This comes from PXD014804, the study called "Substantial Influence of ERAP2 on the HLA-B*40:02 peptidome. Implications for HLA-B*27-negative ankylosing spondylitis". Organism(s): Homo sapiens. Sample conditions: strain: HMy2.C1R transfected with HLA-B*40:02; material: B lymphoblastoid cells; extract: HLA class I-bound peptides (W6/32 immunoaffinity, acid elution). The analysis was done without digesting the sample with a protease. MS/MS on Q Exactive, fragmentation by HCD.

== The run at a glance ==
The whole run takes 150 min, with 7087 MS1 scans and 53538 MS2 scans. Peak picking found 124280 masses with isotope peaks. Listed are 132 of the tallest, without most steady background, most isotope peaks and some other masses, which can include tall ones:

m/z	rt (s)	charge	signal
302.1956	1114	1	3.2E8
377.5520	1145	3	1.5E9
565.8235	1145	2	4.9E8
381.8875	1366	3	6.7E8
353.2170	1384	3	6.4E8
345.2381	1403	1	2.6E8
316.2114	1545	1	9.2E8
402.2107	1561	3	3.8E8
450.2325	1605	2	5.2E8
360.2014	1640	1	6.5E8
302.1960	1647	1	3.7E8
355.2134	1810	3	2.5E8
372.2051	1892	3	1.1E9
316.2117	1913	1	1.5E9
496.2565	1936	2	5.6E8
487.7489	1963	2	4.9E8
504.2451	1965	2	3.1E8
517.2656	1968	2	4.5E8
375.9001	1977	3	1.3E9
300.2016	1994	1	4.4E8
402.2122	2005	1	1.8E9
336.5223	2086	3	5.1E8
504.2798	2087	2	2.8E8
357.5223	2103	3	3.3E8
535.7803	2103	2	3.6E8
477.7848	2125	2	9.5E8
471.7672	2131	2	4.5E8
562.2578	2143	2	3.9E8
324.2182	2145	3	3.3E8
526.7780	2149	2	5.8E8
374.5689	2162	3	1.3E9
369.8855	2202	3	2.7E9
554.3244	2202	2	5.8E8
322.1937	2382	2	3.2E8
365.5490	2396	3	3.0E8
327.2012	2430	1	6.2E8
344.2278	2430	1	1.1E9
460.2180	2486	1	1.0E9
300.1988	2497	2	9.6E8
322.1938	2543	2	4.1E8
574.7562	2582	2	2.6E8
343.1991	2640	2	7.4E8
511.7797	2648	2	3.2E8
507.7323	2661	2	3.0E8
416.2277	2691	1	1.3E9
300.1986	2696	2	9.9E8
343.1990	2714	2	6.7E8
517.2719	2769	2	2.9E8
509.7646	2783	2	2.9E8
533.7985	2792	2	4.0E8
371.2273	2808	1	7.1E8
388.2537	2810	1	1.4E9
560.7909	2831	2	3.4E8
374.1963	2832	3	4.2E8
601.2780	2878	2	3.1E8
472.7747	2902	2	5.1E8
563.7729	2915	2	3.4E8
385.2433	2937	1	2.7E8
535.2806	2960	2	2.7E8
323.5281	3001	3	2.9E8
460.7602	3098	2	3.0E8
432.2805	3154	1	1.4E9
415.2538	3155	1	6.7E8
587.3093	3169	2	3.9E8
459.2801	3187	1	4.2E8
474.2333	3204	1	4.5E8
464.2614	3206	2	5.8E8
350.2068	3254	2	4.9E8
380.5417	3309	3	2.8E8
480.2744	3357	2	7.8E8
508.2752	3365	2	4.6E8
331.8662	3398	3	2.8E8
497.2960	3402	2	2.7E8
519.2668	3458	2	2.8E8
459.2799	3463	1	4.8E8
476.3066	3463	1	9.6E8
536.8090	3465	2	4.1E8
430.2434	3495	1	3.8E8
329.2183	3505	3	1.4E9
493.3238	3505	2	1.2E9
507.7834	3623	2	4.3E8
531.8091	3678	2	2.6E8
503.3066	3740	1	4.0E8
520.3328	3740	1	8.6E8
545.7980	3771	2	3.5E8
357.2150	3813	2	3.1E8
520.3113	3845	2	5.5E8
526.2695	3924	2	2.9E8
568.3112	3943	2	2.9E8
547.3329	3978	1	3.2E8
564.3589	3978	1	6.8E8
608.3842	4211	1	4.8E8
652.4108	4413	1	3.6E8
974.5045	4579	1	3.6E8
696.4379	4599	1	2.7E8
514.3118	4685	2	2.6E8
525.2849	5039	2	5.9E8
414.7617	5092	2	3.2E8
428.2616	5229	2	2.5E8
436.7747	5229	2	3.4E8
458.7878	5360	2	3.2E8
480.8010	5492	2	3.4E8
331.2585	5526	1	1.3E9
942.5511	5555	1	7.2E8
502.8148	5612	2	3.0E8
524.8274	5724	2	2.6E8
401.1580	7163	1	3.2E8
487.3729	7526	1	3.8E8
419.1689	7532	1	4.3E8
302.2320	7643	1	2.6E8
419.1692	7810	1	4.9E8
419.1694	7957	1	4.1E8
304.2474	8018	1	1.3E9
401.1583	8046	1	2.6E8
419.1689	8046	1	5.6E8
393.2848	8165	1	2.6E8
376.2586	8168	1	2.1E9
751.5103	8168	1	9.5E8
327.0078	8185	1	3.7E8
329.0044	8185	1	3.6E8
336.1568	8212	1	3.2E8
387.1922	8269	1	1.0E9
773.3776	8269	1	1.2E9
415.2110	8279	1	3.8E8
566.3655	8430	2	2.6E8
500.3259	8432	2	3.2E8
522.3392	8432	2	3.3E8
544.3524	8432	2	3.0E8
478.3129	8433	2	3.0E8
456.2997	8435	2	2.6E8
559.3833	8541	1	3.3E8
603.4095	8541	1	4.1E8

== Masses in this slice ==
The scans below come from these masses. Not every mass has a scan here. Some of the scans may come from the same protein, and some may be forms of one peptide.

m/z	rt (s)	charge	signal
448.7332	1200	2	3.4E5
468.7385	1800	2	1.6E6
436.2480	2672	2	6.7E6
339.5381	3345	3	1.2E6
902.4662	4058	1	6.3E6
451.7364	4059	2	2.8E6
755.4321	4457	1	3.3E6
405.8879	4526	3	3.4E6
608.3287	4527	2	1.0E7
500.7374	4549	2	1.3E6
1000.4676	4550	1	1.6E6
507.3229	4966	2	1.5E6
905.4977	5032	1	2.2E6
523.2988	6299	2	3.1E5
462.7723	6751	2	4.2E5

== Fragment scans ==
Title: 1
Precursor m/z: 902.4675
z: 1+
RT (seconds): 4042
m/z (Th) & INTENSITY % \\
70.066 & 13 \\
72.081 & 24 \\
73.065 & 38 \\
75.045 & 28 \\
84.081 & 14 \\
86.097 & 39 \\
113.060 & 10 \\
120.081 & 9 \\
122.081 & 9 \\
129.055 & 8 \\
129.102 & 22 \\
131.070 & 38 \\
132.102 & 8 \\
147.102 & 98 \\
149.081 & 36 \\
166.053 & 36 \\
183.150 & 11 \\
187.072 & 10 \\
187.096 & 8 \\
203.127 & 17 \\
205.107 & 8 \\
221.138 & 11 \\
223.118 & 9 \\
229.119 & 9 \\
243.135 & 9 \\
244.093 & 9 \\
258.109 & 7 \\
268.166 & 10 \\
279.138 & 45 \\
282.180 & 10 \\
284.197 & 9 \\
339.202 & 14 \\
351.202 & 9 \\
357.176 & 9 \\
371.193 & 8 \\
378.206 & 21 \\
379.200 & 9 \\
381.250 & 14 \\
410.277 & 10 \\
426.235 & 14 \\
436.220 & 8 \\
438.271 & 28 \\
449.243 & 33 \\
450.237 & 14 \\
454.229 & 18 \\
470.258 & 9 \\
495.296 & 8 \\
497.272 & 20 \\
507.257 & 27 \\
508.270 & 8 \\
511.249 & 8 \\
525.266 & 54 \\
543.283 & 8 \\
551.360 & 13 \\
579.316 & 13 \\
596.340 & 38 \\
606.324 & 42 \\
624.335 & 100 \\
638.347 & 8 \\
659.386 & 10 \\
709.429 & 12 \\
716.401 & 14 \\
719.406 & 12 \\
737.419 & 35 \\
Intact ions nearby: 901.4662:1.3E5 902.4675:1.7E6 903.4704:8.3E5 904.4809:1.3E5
Assignments:
- 166.053: y1 +M[+15.9949]
- 279.138: y2 +I
- 378.206: y3 +V
- 449.243: y4 +A
- 659.386: y6 +PI
- 716.401: y7 +G
- 187.072: b2 +GE
- 244.093: b3 +G
- 454.229: b5 +PI
- 525.266: b6 +A
- 624.335: b7 +V
- 737.419: b8 +I
- 436.220: b5-H2O
- 507.257: b6-H2O
- 606.324: b7-H2O
- 719.406: b8-H2O
- 426.235: a5
- 497.272: a6
- 596.340: a7
- 709.429: a8
- 268.166: internal GPI
- 282.180: internal PIA
- 284.197: internal IAV
- 339.202: internal GPIA
- 381.250: internal PIAV
- 70.066: P immonium
- 72.081: V immonium
- 86.097: L/I immonium
Leading candidate: GEGPIAVIM[+15.9949]
Estimated probability: 99%

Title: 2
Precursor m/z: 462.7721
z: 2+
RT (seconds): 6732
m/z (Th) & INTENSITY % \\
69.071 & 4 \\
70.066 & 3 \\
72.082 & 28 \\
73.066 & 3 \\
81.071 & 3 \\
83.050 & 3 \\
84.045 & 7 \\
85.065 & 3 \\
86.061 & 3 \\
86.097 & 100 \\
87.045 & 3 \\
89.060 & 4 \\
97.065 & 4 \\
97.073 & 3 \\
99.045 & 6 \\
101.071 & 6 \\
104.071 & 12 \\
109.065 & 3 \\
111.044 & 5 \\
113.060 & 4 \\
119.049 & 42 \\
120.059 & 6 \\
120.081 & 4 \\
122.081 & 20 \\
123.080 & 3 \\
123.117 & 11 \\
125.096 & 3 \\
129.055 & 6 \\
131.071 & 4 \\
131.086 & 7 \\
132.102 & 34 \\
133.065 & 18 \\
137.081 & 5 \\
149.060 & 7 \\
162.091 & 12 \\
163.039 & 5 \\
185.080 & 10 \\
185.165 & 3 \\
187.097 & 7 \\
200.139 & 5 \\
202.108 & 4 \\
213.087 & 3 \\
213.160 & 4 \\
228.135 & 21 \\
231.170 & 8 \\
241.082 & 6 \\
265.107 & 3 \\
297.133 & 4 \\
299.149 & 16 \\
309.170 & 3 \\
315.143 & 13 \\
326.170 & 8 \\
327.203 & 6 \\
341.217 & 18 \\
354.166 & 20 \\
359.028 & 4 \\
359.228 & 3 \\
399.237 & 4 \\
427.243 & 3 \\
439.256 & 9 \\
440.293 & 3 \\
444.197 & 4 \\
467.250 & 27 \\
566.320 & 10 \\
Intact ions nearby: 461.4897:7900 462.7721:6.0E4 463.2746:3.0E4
Assignments:
- 132.102: y1 +I
- 231.170: y2 +V
- 359.228: y3 +Q
- 241.082: b2 +[-17.0265]-QE
- 354.166: b3 +I
- 467.250: b4 +L
- 566.320: b5 +V
- 213.160: y2-H2O
- 341.217: y3-H2O
- 84.045: a1
- 213.087: a2
- 326.170: a3
- 439.256: a4
- 200.139: internal VQ-CO
- 228.135: internal VQ
- 327.203: internal VQV
- 72.082: V immonium
- 86.097: L/I immonium
- 101.071: Q immonium
Leading candidate: [-17.0265]-QEILVQVI
Estimated probability: 99%

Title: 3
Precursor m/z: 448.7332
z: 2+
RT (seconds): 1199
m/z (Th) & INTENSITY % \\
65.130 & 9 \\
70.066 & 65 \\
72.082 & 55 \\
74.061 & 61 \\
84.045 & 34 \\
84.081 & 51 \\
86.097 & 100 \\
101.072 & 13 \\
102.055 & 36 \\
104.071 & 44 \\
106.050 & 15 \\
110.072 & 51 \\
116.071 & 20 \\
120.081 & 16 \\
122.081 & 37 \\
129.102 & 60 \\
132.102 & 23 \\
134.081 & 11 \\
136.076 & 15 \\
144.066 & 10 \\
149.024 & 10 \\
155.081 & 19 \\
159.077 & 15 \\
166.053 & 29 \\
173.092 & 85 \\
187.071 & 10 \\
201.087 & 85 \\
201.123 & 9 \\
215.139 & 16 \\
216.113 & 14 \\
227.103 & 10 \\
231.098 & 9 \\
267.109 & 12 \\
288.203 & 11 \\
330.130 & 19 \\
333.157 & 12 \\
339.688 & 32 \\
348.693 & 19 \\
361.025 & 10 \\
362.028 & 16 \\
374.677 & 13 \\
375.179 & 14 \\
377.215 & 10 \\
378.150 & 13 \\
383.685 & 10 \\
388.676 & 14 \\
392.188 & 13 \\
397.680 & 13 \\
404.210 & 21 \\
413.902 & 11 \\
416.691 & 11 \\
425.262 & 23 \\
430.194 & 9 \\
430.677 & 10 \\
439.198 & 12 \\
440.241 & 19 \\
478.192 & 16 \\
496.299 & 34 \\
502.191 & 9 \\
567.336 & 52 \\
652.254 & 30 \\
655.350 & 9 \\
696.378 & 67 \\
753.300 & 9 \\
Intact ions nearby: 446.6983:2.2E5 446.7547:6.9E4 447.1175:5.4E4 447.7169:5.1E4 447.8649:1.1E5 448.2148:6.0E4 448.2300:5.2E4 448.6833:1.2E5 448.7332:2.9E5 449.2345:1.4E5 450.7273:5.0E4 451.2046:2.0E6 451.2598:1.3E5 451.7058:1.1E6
Assignments:
- 132.102: y1 +L
- 288.203: y2 +R
- 425.262: y3 +H
- 496.299: y4 +A
- 567.336: y5 +A
- 696.378: y6 +E
- 348.693: y6²⁺
- 201.087: b2 +AE
- 330.130: b3 +E
- 339.688: y6-H2O²⁺
- 404.210: y7-H2O²⁺
- 173.092: a2
- 84.045: E-H2O immonium
- 86.097: L/I immonium
- 102.055: E immonium
- 110.072: H immonium
Leading candidate: AEEAAHRL
Estimated probability: 98%

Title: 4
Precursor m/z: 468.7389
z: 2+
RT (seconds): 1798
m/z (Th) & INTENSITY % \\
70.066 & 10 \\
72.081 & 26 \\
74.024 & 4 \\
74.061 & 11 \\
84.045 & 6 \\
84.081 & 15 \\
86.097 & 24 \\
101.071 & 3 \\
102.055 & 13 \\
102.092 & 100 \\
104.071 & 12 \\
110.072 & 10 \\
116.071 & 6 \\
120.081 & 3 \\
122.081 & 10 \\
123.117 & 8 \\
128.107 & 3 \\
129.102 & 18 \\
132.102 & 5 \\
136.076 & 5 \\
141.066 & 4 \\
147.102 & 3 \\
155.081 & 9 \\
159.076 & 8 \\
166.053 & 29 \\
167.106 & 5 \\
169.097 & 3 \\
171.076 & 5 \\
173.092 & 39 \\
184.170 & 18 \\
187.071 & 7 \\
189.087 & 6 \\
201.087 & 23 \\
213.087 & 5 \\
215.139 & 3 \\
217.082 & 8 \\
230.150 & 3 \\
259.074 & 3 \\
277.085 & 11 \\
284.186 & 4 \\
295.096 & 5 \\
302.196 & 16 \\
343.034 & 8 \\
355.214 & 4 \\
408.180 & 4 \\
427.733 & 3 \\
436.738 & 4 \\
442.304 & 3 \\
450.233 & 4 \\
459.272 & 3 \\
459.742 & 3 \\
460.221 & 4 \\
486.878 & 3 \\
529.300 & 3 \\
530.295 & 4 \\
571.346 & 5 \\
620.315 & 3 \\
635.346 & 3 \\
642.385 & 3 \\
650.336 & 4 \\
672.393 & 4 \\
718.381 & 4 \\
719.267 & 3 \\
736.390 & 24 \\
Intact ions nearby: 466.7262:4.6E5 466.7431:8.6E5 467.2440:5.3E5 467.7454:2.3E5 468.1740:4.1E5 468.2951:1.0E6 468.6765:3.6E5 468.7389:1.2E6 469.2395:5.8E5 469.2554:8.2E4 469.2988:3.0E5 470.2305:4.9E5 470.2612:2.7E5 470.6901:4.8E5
Assignments:
- 166.053: y1 +M[+15.9949]
- 295.096: y2 +E
- 408.180: y3 +L
- 635.346: y5 +KV
- 736.390: y6 +T
- 201.087: b2 +AE
- 529.300: b5 +TKV
- 642.385: b6 +L
- 277.085: y2-H2O
- 571.346: y5-CH4SO
- 672.393: y6-CH4SO
- 718.381: y6-H2O
- 173.092: a2
- 436.738: p-CH4SO²⁺
- 460.221: p-NH3²⁺
- 442.304: internal TKVL
- 72.081: V immonium
- 74.061: T immonium
- 84.045: E-H2O immonium
- 84.081: K-NH3 immonium
- 86.097: L/I immonium
- 102.055: E immonium
Leading candidate: AETKVLEM[+15.9949]
Estimated probability: 99%

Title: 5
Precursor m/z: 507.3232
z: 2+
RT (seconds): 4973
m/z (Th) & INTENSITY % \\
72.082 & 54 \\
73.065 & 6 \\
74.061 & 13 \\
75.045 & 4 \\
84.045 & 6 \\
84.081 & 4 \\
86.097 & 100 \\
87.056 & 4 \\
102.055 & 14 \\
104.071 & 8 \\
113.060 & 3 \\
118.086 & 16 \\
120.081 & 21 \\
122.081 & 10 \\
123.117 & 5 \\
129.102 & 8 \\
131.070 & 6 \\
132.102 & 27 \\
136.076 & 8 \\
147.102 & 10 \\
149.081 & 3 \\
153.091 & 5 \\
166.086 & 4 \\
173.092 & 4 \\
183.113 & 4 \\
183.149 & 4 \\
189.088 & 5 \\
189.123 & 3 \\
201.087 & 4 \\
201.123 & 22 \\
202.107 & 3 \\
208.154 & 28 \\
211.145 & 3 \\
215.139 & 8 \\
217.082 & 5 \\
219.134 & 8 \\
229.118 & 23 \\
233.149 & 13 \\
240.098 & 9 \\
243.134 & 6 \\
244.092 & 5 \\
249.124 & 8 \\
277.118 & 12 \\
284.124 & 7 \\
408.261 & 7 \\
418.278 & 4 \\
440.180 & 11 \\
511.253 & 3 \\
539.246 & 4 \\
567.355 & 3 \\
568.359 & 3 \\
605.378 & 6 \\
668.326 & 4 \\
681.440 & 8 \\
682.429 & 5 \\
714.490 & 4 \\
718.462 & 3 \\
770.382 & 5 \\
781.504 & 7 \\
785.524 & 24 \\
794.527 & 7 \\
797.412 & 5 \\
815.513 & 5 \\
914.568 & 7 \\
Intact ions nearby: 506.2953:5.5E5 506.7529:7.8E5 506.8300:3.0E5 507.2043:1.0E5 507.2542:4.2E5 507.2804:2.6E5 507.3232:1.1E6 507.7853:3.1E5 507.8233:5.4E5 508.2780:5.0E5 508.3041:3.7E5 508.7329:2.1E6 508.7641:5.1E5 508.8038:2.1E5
Assignments:
- 132.102: y1 +L
- 233.149: y2 +T
- 714.490: y6
- 785.524: y7 +A
- 914.568: y8 +E
- 229.118: b2 +VE
- 682.429: b6
- 781.504: b7 +V
- 215.139: y2-H2O
- 201.123: a2
- 173.092: internal EA-CO
- 201.087: internal EA
- 72.082: V immonium
- 74.061: T immonium
- 84.045: E-H2O immonium
- 86.097: L/I immonium
- 102.055: E immonium
Leading candidate: VEAIRLVTL
Estimated probability: 99%

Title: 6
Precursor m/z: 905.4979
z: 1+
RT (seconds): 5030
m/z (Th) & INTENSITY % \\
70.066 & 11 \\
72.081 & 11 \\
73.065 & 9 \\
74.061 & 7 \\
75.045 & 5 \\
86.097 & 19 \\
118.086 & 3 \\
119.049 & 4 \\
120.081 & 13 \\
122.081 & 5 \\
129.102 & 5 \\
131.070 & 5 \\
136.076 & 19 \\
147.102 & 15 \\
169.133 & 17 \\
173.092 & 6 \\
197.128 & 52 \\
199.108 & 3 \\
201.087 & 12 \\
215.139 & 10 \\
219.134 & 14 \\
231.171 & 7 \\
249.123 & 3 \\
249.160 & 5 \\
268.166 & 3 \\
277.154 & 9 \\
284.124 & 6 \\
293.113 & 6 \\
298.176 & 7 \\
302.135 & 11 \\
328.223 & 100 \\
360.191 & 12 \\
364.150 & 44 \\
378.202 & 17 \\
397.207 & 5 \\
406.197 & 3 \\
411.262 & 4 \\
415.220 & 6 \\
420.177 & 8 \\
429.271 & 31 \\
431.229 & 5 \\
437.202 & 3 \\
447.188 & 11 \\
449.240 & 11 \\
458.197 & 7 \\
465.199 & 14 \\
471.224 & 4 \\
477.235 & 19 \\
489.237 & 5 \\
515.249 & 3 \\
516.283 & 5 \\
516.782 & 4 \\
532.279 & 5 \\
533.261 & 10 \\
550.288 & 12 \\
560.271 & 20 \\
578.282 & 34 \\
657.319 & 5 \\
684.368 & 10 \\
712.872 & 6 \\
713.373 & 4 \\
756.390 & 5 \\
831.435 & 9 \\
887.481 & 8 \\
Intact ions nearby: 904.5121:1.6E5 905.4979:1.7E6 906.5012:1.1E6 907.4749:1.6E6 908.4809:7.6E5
Assignments:
- 231.171: y2 +VL
- 328.223: y3 +P
- 429.271: y4 +T
- 201.087: b2 +AE
- 364.150: b3 +Y
- 477.235: b4 +L
- 578.282: b5 +T
- 411.262: y4-H2O
- 560.271: b5-H2O
- 657.319: b6-H2O
- 756.390: b7-H2O
- 173.092: a2
- 449.240: a4
- 550.288: a5
- 887.481: p-H2O
- 169.133: internal PV-CO
- 197.128: internal PV
- 199.108: internal TP
- 215.139: internal LT
- 249.160: internal YL-CO
- 277.154: internal YL
- 293.113: internal EY
- 298.176: internal TPV
- 360.191: internal YLT-H2O
- 378.202: internal YLT
- 406.197: internal EYL
- 70.066: P immonium
- 72.081: V immonium
- 74.061: T immonium
- 86.097: L/I immonium
- 136.076: Y immonium
Leading candidate: AEYLTPVL
Estimated probability: 99%

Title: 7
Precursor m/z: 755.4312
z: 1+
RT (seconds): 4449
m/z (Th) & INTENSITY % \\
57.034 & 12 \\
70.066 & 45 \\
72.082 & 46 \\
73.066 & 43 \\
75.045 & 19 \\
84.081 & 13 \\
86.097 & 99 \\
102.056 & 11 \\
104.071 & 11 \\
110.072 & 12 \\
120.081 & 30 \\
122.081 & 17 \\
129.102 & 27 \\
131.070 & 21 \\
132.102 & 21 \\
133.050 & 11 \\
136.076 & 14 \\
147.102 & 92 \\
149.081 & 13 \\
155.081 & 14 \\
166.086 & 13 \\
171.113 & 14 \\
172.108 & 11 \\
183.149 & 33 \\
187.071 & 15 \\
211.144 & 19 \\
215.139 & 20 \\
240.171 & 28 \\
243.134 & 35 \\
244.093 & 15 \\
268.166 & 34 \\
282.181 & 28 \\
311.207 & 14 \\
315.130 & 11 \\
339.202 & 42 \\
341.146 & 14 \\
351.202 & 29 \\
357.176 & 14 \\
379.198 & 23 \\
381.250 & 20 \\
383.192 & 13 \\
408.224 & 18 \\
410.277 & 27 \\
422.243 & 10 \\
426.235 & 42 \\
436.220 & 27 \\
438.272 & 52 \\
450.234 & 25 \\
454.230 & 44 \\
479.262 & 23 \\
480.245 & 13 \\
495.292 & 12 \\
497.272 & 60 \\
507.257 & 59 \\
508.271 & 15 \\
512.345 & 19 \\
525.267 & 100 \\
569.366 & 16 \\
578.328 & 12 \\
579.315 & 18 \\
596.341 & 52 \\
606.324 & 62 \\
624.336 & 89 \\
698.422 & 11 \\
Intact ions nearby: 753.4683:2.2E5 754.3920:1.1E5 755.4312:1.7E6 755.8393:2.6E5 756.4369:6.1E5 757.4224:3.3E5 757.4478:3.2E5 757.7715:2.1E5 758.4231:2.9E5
Against scan 1, this peptide measures about 147.04 Da lighter. Recurring here: scan 1's b2, b3, b5, b6 and b7. Moved by the same mass: that scan's y2 to 132.102 (y1 here), y6 to 512.345 (y5 here), y7 to 569.366 (y6 here).
Assignments:
- 132.102: y1 +I
- 512.345: y5
- 569.366: y6 +G
- 187.071: b2 +GE
- 244.093: b3 +G
- 341.146: b4 +P
- 454.230: b5 +I
- 525.267: b6 +A
- 624.336: b7 +V
- 436.220: b5-H2O
- 507.257: b6-H2O
- 606.324: b7-H2O
- 426.235: a5
- 497.272: a6
- 596.341: a7
- 268.166: internal GPI
- 282.181: internal PIA
- 339.202: internal GPIA
- 381.250: internal PIAV
- 70.066: P immonium
- 72.082: V immonium
- 86.097: L/I immonium
- 102.056: E immonium
Leading candidate: GEGPIAVI
Estimated probability: 99%

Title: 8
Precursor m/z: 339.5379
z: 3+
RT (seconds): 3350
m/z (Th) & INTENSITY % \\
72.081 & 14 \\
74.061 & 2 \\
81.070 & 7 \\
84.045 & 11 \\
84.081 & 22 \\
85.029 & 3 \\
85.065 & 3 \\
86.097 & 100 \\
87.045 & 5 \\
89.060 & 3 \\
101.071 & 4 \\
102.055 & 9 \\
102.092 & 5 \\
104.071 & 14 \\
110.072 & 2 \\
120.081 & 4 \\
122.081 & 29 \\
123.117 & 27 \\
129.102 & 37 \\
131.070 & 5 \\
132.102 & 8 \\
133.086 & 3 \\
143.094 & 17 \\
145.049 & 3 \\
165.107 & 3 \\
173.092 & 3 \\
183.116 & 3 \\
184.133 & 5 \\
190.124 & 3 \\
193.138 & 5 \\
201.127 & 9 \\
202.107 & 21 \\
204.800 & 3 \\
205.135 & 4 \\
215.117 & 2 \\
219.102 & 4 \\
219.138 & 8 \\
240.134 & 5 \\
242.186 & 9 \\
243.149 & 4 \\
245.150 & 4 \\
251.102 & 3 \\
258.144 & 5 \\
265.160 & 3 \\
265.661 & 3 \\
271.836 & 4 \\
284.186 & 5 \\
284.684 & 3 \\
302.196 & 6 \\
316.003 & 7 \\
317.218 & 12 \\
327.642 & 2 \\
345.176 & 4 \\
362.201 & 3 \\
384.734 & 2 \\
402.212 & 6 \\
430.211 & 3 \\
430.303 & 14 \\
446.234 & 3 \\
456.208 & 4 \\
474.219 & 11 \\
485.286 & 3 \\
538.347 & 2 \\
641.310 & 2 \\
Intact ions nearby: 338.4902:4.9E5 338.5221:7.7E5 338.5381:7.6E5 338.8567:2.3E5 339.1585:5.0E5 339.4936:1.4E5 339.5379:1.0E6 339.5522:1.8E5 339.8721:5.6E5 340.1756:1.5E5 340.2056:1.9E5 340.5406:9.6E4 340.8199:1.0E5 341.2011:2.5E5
Assignments:
- 132.102: y1 +L
- 317.218: y3 +KG
- 430.303: y4 +L
- 258.144: b2 +KE
- 345.176: b3 +S
- 173.092: b3²⁺
- 474.219: b4 +E
- 240.134: b2-H2O
- 456.208: b4-H2O
- 84.045: E-H2O immonium
- 84.081: K-NH3 immonium
- 86.097: L/I immonium
- 102.055: E immonium
Leading candidate: KESELLKGL
Estimated probability: 99%

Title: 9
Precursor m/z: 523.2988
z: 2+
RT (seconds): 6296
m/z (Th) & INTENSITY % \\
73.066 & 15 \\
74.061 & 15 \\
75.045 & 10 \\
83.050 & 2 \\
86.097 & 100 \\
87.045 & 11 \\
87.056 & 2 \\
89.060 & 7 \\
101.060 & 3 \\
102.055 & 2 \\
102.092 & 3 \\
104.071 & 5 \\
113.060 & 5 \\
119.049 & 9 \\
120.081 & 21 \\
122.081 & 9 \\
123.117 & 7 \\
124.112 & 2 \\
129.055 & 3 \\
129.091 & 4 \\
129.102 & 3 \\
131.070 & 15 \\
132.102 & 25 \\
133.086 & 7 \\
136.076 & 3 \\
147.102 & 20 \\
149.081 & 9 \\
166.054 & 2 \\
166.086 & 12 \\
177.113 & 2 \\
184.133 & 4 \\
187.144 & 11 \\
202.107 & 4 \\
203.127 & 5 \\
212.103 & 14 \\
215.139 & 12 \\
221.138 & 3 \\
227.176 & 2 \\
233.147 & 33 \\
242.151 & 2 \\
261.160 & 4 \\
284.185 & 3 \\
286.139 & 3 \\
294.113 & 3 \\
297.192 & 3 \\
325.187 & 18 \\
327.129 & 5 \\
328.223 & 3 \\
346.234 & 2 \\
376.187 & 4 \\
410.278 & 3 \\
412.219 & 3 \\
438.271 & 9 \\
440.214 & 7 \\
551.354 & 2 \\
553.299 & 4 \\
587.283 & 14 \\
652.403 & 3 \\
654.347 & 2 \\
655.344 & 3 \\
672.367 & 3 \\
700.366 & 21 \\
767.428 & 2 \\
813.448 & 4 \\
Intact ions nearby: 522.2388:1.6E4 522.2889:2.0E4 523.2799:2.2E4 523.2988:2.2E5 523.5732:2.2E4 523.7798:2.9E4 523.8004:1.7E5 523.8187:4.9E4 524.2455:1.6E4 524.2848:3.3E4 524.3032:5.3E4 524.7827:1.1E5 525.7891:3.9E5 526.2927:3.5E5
Assignments: nothing assigned
Leading candidate: no peptide assigned

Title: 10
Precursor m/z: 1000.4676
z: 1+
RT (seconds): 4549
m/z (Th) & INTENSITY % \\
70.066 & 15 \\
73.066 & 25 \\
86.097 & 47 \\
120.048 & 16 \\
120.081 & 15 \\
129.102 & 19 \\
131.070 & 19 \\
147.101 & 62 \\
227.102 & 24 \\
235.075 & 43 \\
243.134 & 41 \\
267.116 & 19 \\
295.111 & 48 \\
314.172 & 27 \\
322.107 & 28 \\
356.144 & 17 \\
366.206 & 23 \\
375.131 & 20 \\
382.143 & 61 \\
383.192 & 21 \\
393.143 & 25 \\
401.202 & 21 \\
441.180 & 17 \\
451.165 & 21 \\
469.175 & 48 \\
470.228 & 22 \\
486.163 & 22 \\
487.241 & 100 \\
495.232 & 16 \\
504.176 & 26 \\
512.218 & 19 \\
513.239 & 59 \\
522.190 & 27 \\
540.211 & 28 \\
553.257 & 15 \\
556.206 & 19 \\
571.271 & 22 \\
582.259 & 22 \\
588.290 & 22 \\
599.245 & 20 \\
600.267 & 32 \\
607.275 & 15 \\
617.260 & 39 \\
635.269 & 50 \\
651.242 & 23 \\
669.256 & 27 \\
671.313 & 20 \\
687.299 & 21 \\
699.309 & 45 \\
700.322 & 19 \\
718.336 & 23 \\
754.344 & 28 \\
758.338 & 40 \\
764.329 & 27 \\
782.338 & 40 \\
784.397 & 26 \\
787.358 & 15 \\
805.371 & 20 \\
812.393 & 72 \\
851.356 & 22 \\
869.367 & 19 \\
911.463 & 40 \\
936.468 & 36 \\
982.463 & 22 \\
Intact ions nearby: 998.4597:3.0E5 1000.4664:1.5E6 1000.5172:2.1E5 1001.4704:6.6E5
Assignments:
- 366.206: y3 +FSL
- 513.239: y4 +M[+15.9949]
- 600.267: y5 +S
- 687.299: y6 +S
- 758.338: y7 +A
- 243.134: b2 +IE
- 314.172: b3 +A
- 401.202: b4 +S
- 635.269: b6 +SM[+15.9949]
- 782.338: b7 +F
- 869.367: b8 +S
- 495.232: y4-H2O
- 582.259: y5-H2O
- 383.192: b4-H2O
- 470.228: b5-H2O
- 571.271: b6-CH4SO
- 617.260: b6-H2O
- 718.336: b7-CH4SO
- 764.329: b7-H2O
- 805.371: b8-CH4SO
- 851.356: b8-H2O
- 607.275: a6
- 754.344: a7
- 936.468: p-CH4SO
- 982.463: p-H2O
- 322.107: internal SSM[+15.9949]
- 382.143: internal SM[+15.9949]F
- 393.143: internal ASSM[+15.9949]
- 469.175: internal SSM[+15.9949]F
- 86.097: L/I immonium
- 120.081: F immonium
Leading candidate: IEASSM[+15.9949]FSL
Estimated probability: 99%

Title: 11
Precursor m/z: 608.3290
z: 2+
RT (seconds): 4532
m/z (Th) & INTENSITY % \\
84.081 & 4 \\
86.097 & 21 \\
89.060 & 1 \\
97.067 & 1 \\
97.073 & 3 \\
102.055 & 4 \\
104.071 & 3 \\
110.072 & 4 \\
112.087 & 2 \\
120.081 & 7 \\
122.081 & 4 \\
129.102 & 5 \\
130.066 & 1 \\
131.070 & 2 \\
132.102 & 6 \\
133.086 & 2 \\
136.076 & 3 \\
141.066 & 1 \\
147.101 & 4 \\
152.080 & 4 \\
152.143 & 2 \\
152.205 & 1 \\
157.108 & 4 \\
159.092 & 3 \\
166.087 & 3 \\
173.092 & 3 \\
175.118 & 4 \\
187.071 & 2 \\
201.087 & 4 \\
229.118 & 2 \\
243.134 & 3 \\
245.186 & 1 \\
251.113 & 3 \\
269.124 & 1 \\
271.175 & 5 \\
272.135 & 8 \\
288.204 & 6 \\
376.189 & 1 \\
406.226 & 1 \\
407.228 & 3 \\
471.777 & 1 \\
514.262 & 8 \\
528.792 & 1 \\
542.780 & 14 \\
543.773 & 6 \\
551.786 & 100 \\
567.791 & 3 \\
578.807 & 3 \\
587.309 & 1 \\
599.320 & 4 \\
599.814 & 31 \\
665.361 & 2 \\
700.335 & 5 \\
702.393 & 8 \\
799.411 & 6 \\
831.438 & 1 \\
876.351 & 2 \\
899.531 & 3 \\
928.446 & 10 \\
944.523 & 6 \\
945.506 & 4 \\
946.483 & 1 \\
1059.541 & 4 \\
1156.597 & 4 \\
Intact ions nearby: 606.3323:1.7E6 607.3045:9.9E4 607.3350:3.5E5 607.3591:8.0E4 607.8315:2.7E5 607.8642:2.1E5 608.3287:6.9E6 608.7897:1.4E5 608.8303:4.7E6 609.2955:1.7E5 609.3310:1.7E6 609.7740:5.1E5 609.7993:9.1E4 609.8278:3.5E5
Assignments:
- 132.102: y1 +L
- 288.204: y2 +R
- 702.393: y5 +WVE
- 831.438: y6 +E
- 944.523: y7 +L
- 1059.541: y8 +D
- 272.135: b2 +RD
- 514.262: b4 +LE
- 700.335: b5 +W
- 799.411: b6 +V
- 928.446: b7 +E
- 542.780: b8²⁺ +R
- 271.175: y2-NH3
- 599.320: p-H2O²⁺
- 599.814: p-NH3²⁺
- 86.097: L/I immonium
- 102.055: E immonium
- 112.087: R-NH3 immonium
- 159.092: W immonium
Leading candidate: RDLEWVERL
Estimated probability: 99%

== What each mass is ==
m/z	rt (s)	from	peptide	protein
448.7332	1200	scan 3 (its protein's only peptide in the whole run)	AEEAAHRL	NBEAL2 (rests on one peptide)
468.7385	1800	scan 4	AETKVLEM[+15.9949]	RNF40
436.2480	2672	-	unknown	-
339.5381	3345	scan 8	KESELLKGL	RNF40
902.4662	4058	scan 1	GEGPIAVIM[+15.9949]	DDX46
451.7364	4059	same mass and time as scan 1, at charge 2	GEGPIAVIM[+15.9949]	DDX46
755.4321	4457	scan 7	GEGPIAVI	DDX46
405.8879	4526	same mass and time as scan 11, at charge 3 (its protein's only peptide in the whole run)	RDLEWVERL	EBNA1BP2 (rests on one peptide)
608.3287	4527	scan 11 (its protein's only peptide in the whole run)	RDLEWVERL	EBNA1BP2 (rests on one peptide)
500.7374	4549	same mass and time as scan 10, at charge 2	IEASSM[+15.9949]FSL	ITGAL
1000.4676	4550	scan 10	IEASSM[+15.9949]FSL	ITGAL
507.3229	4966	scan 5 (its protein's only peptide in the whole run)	VEAIRLVTL	STAG1 (rests on one peptide)
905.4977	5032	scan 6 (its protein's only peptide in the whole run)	AEYLTPVL	ATG3 (rests on one peptide)
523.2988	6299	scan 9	unknown	-
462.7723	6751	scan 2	[-17.0265]-QEILVQVI	ITGAL

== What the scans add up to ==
- Scans 1 and 7: 2 peptides of Probable ATP-dependent RNA helicase DDX46 (DDX46, Q7L014). These scans cover residues 443-451 of its 1031 residues.
- Scans 2 and 10: 2 peptides of Integrin alpha-L (ITGAL, P20701). These scans cover residues 1027-1034 and 1043-1051 of its 1170 residues.
- Scans 4 and 8: 2 peptides of E3 ubiquitin-protein ligase BRE1B (RNF40, O75150). These scans cover residues 268-275 and 647-655 of its 1001 residues.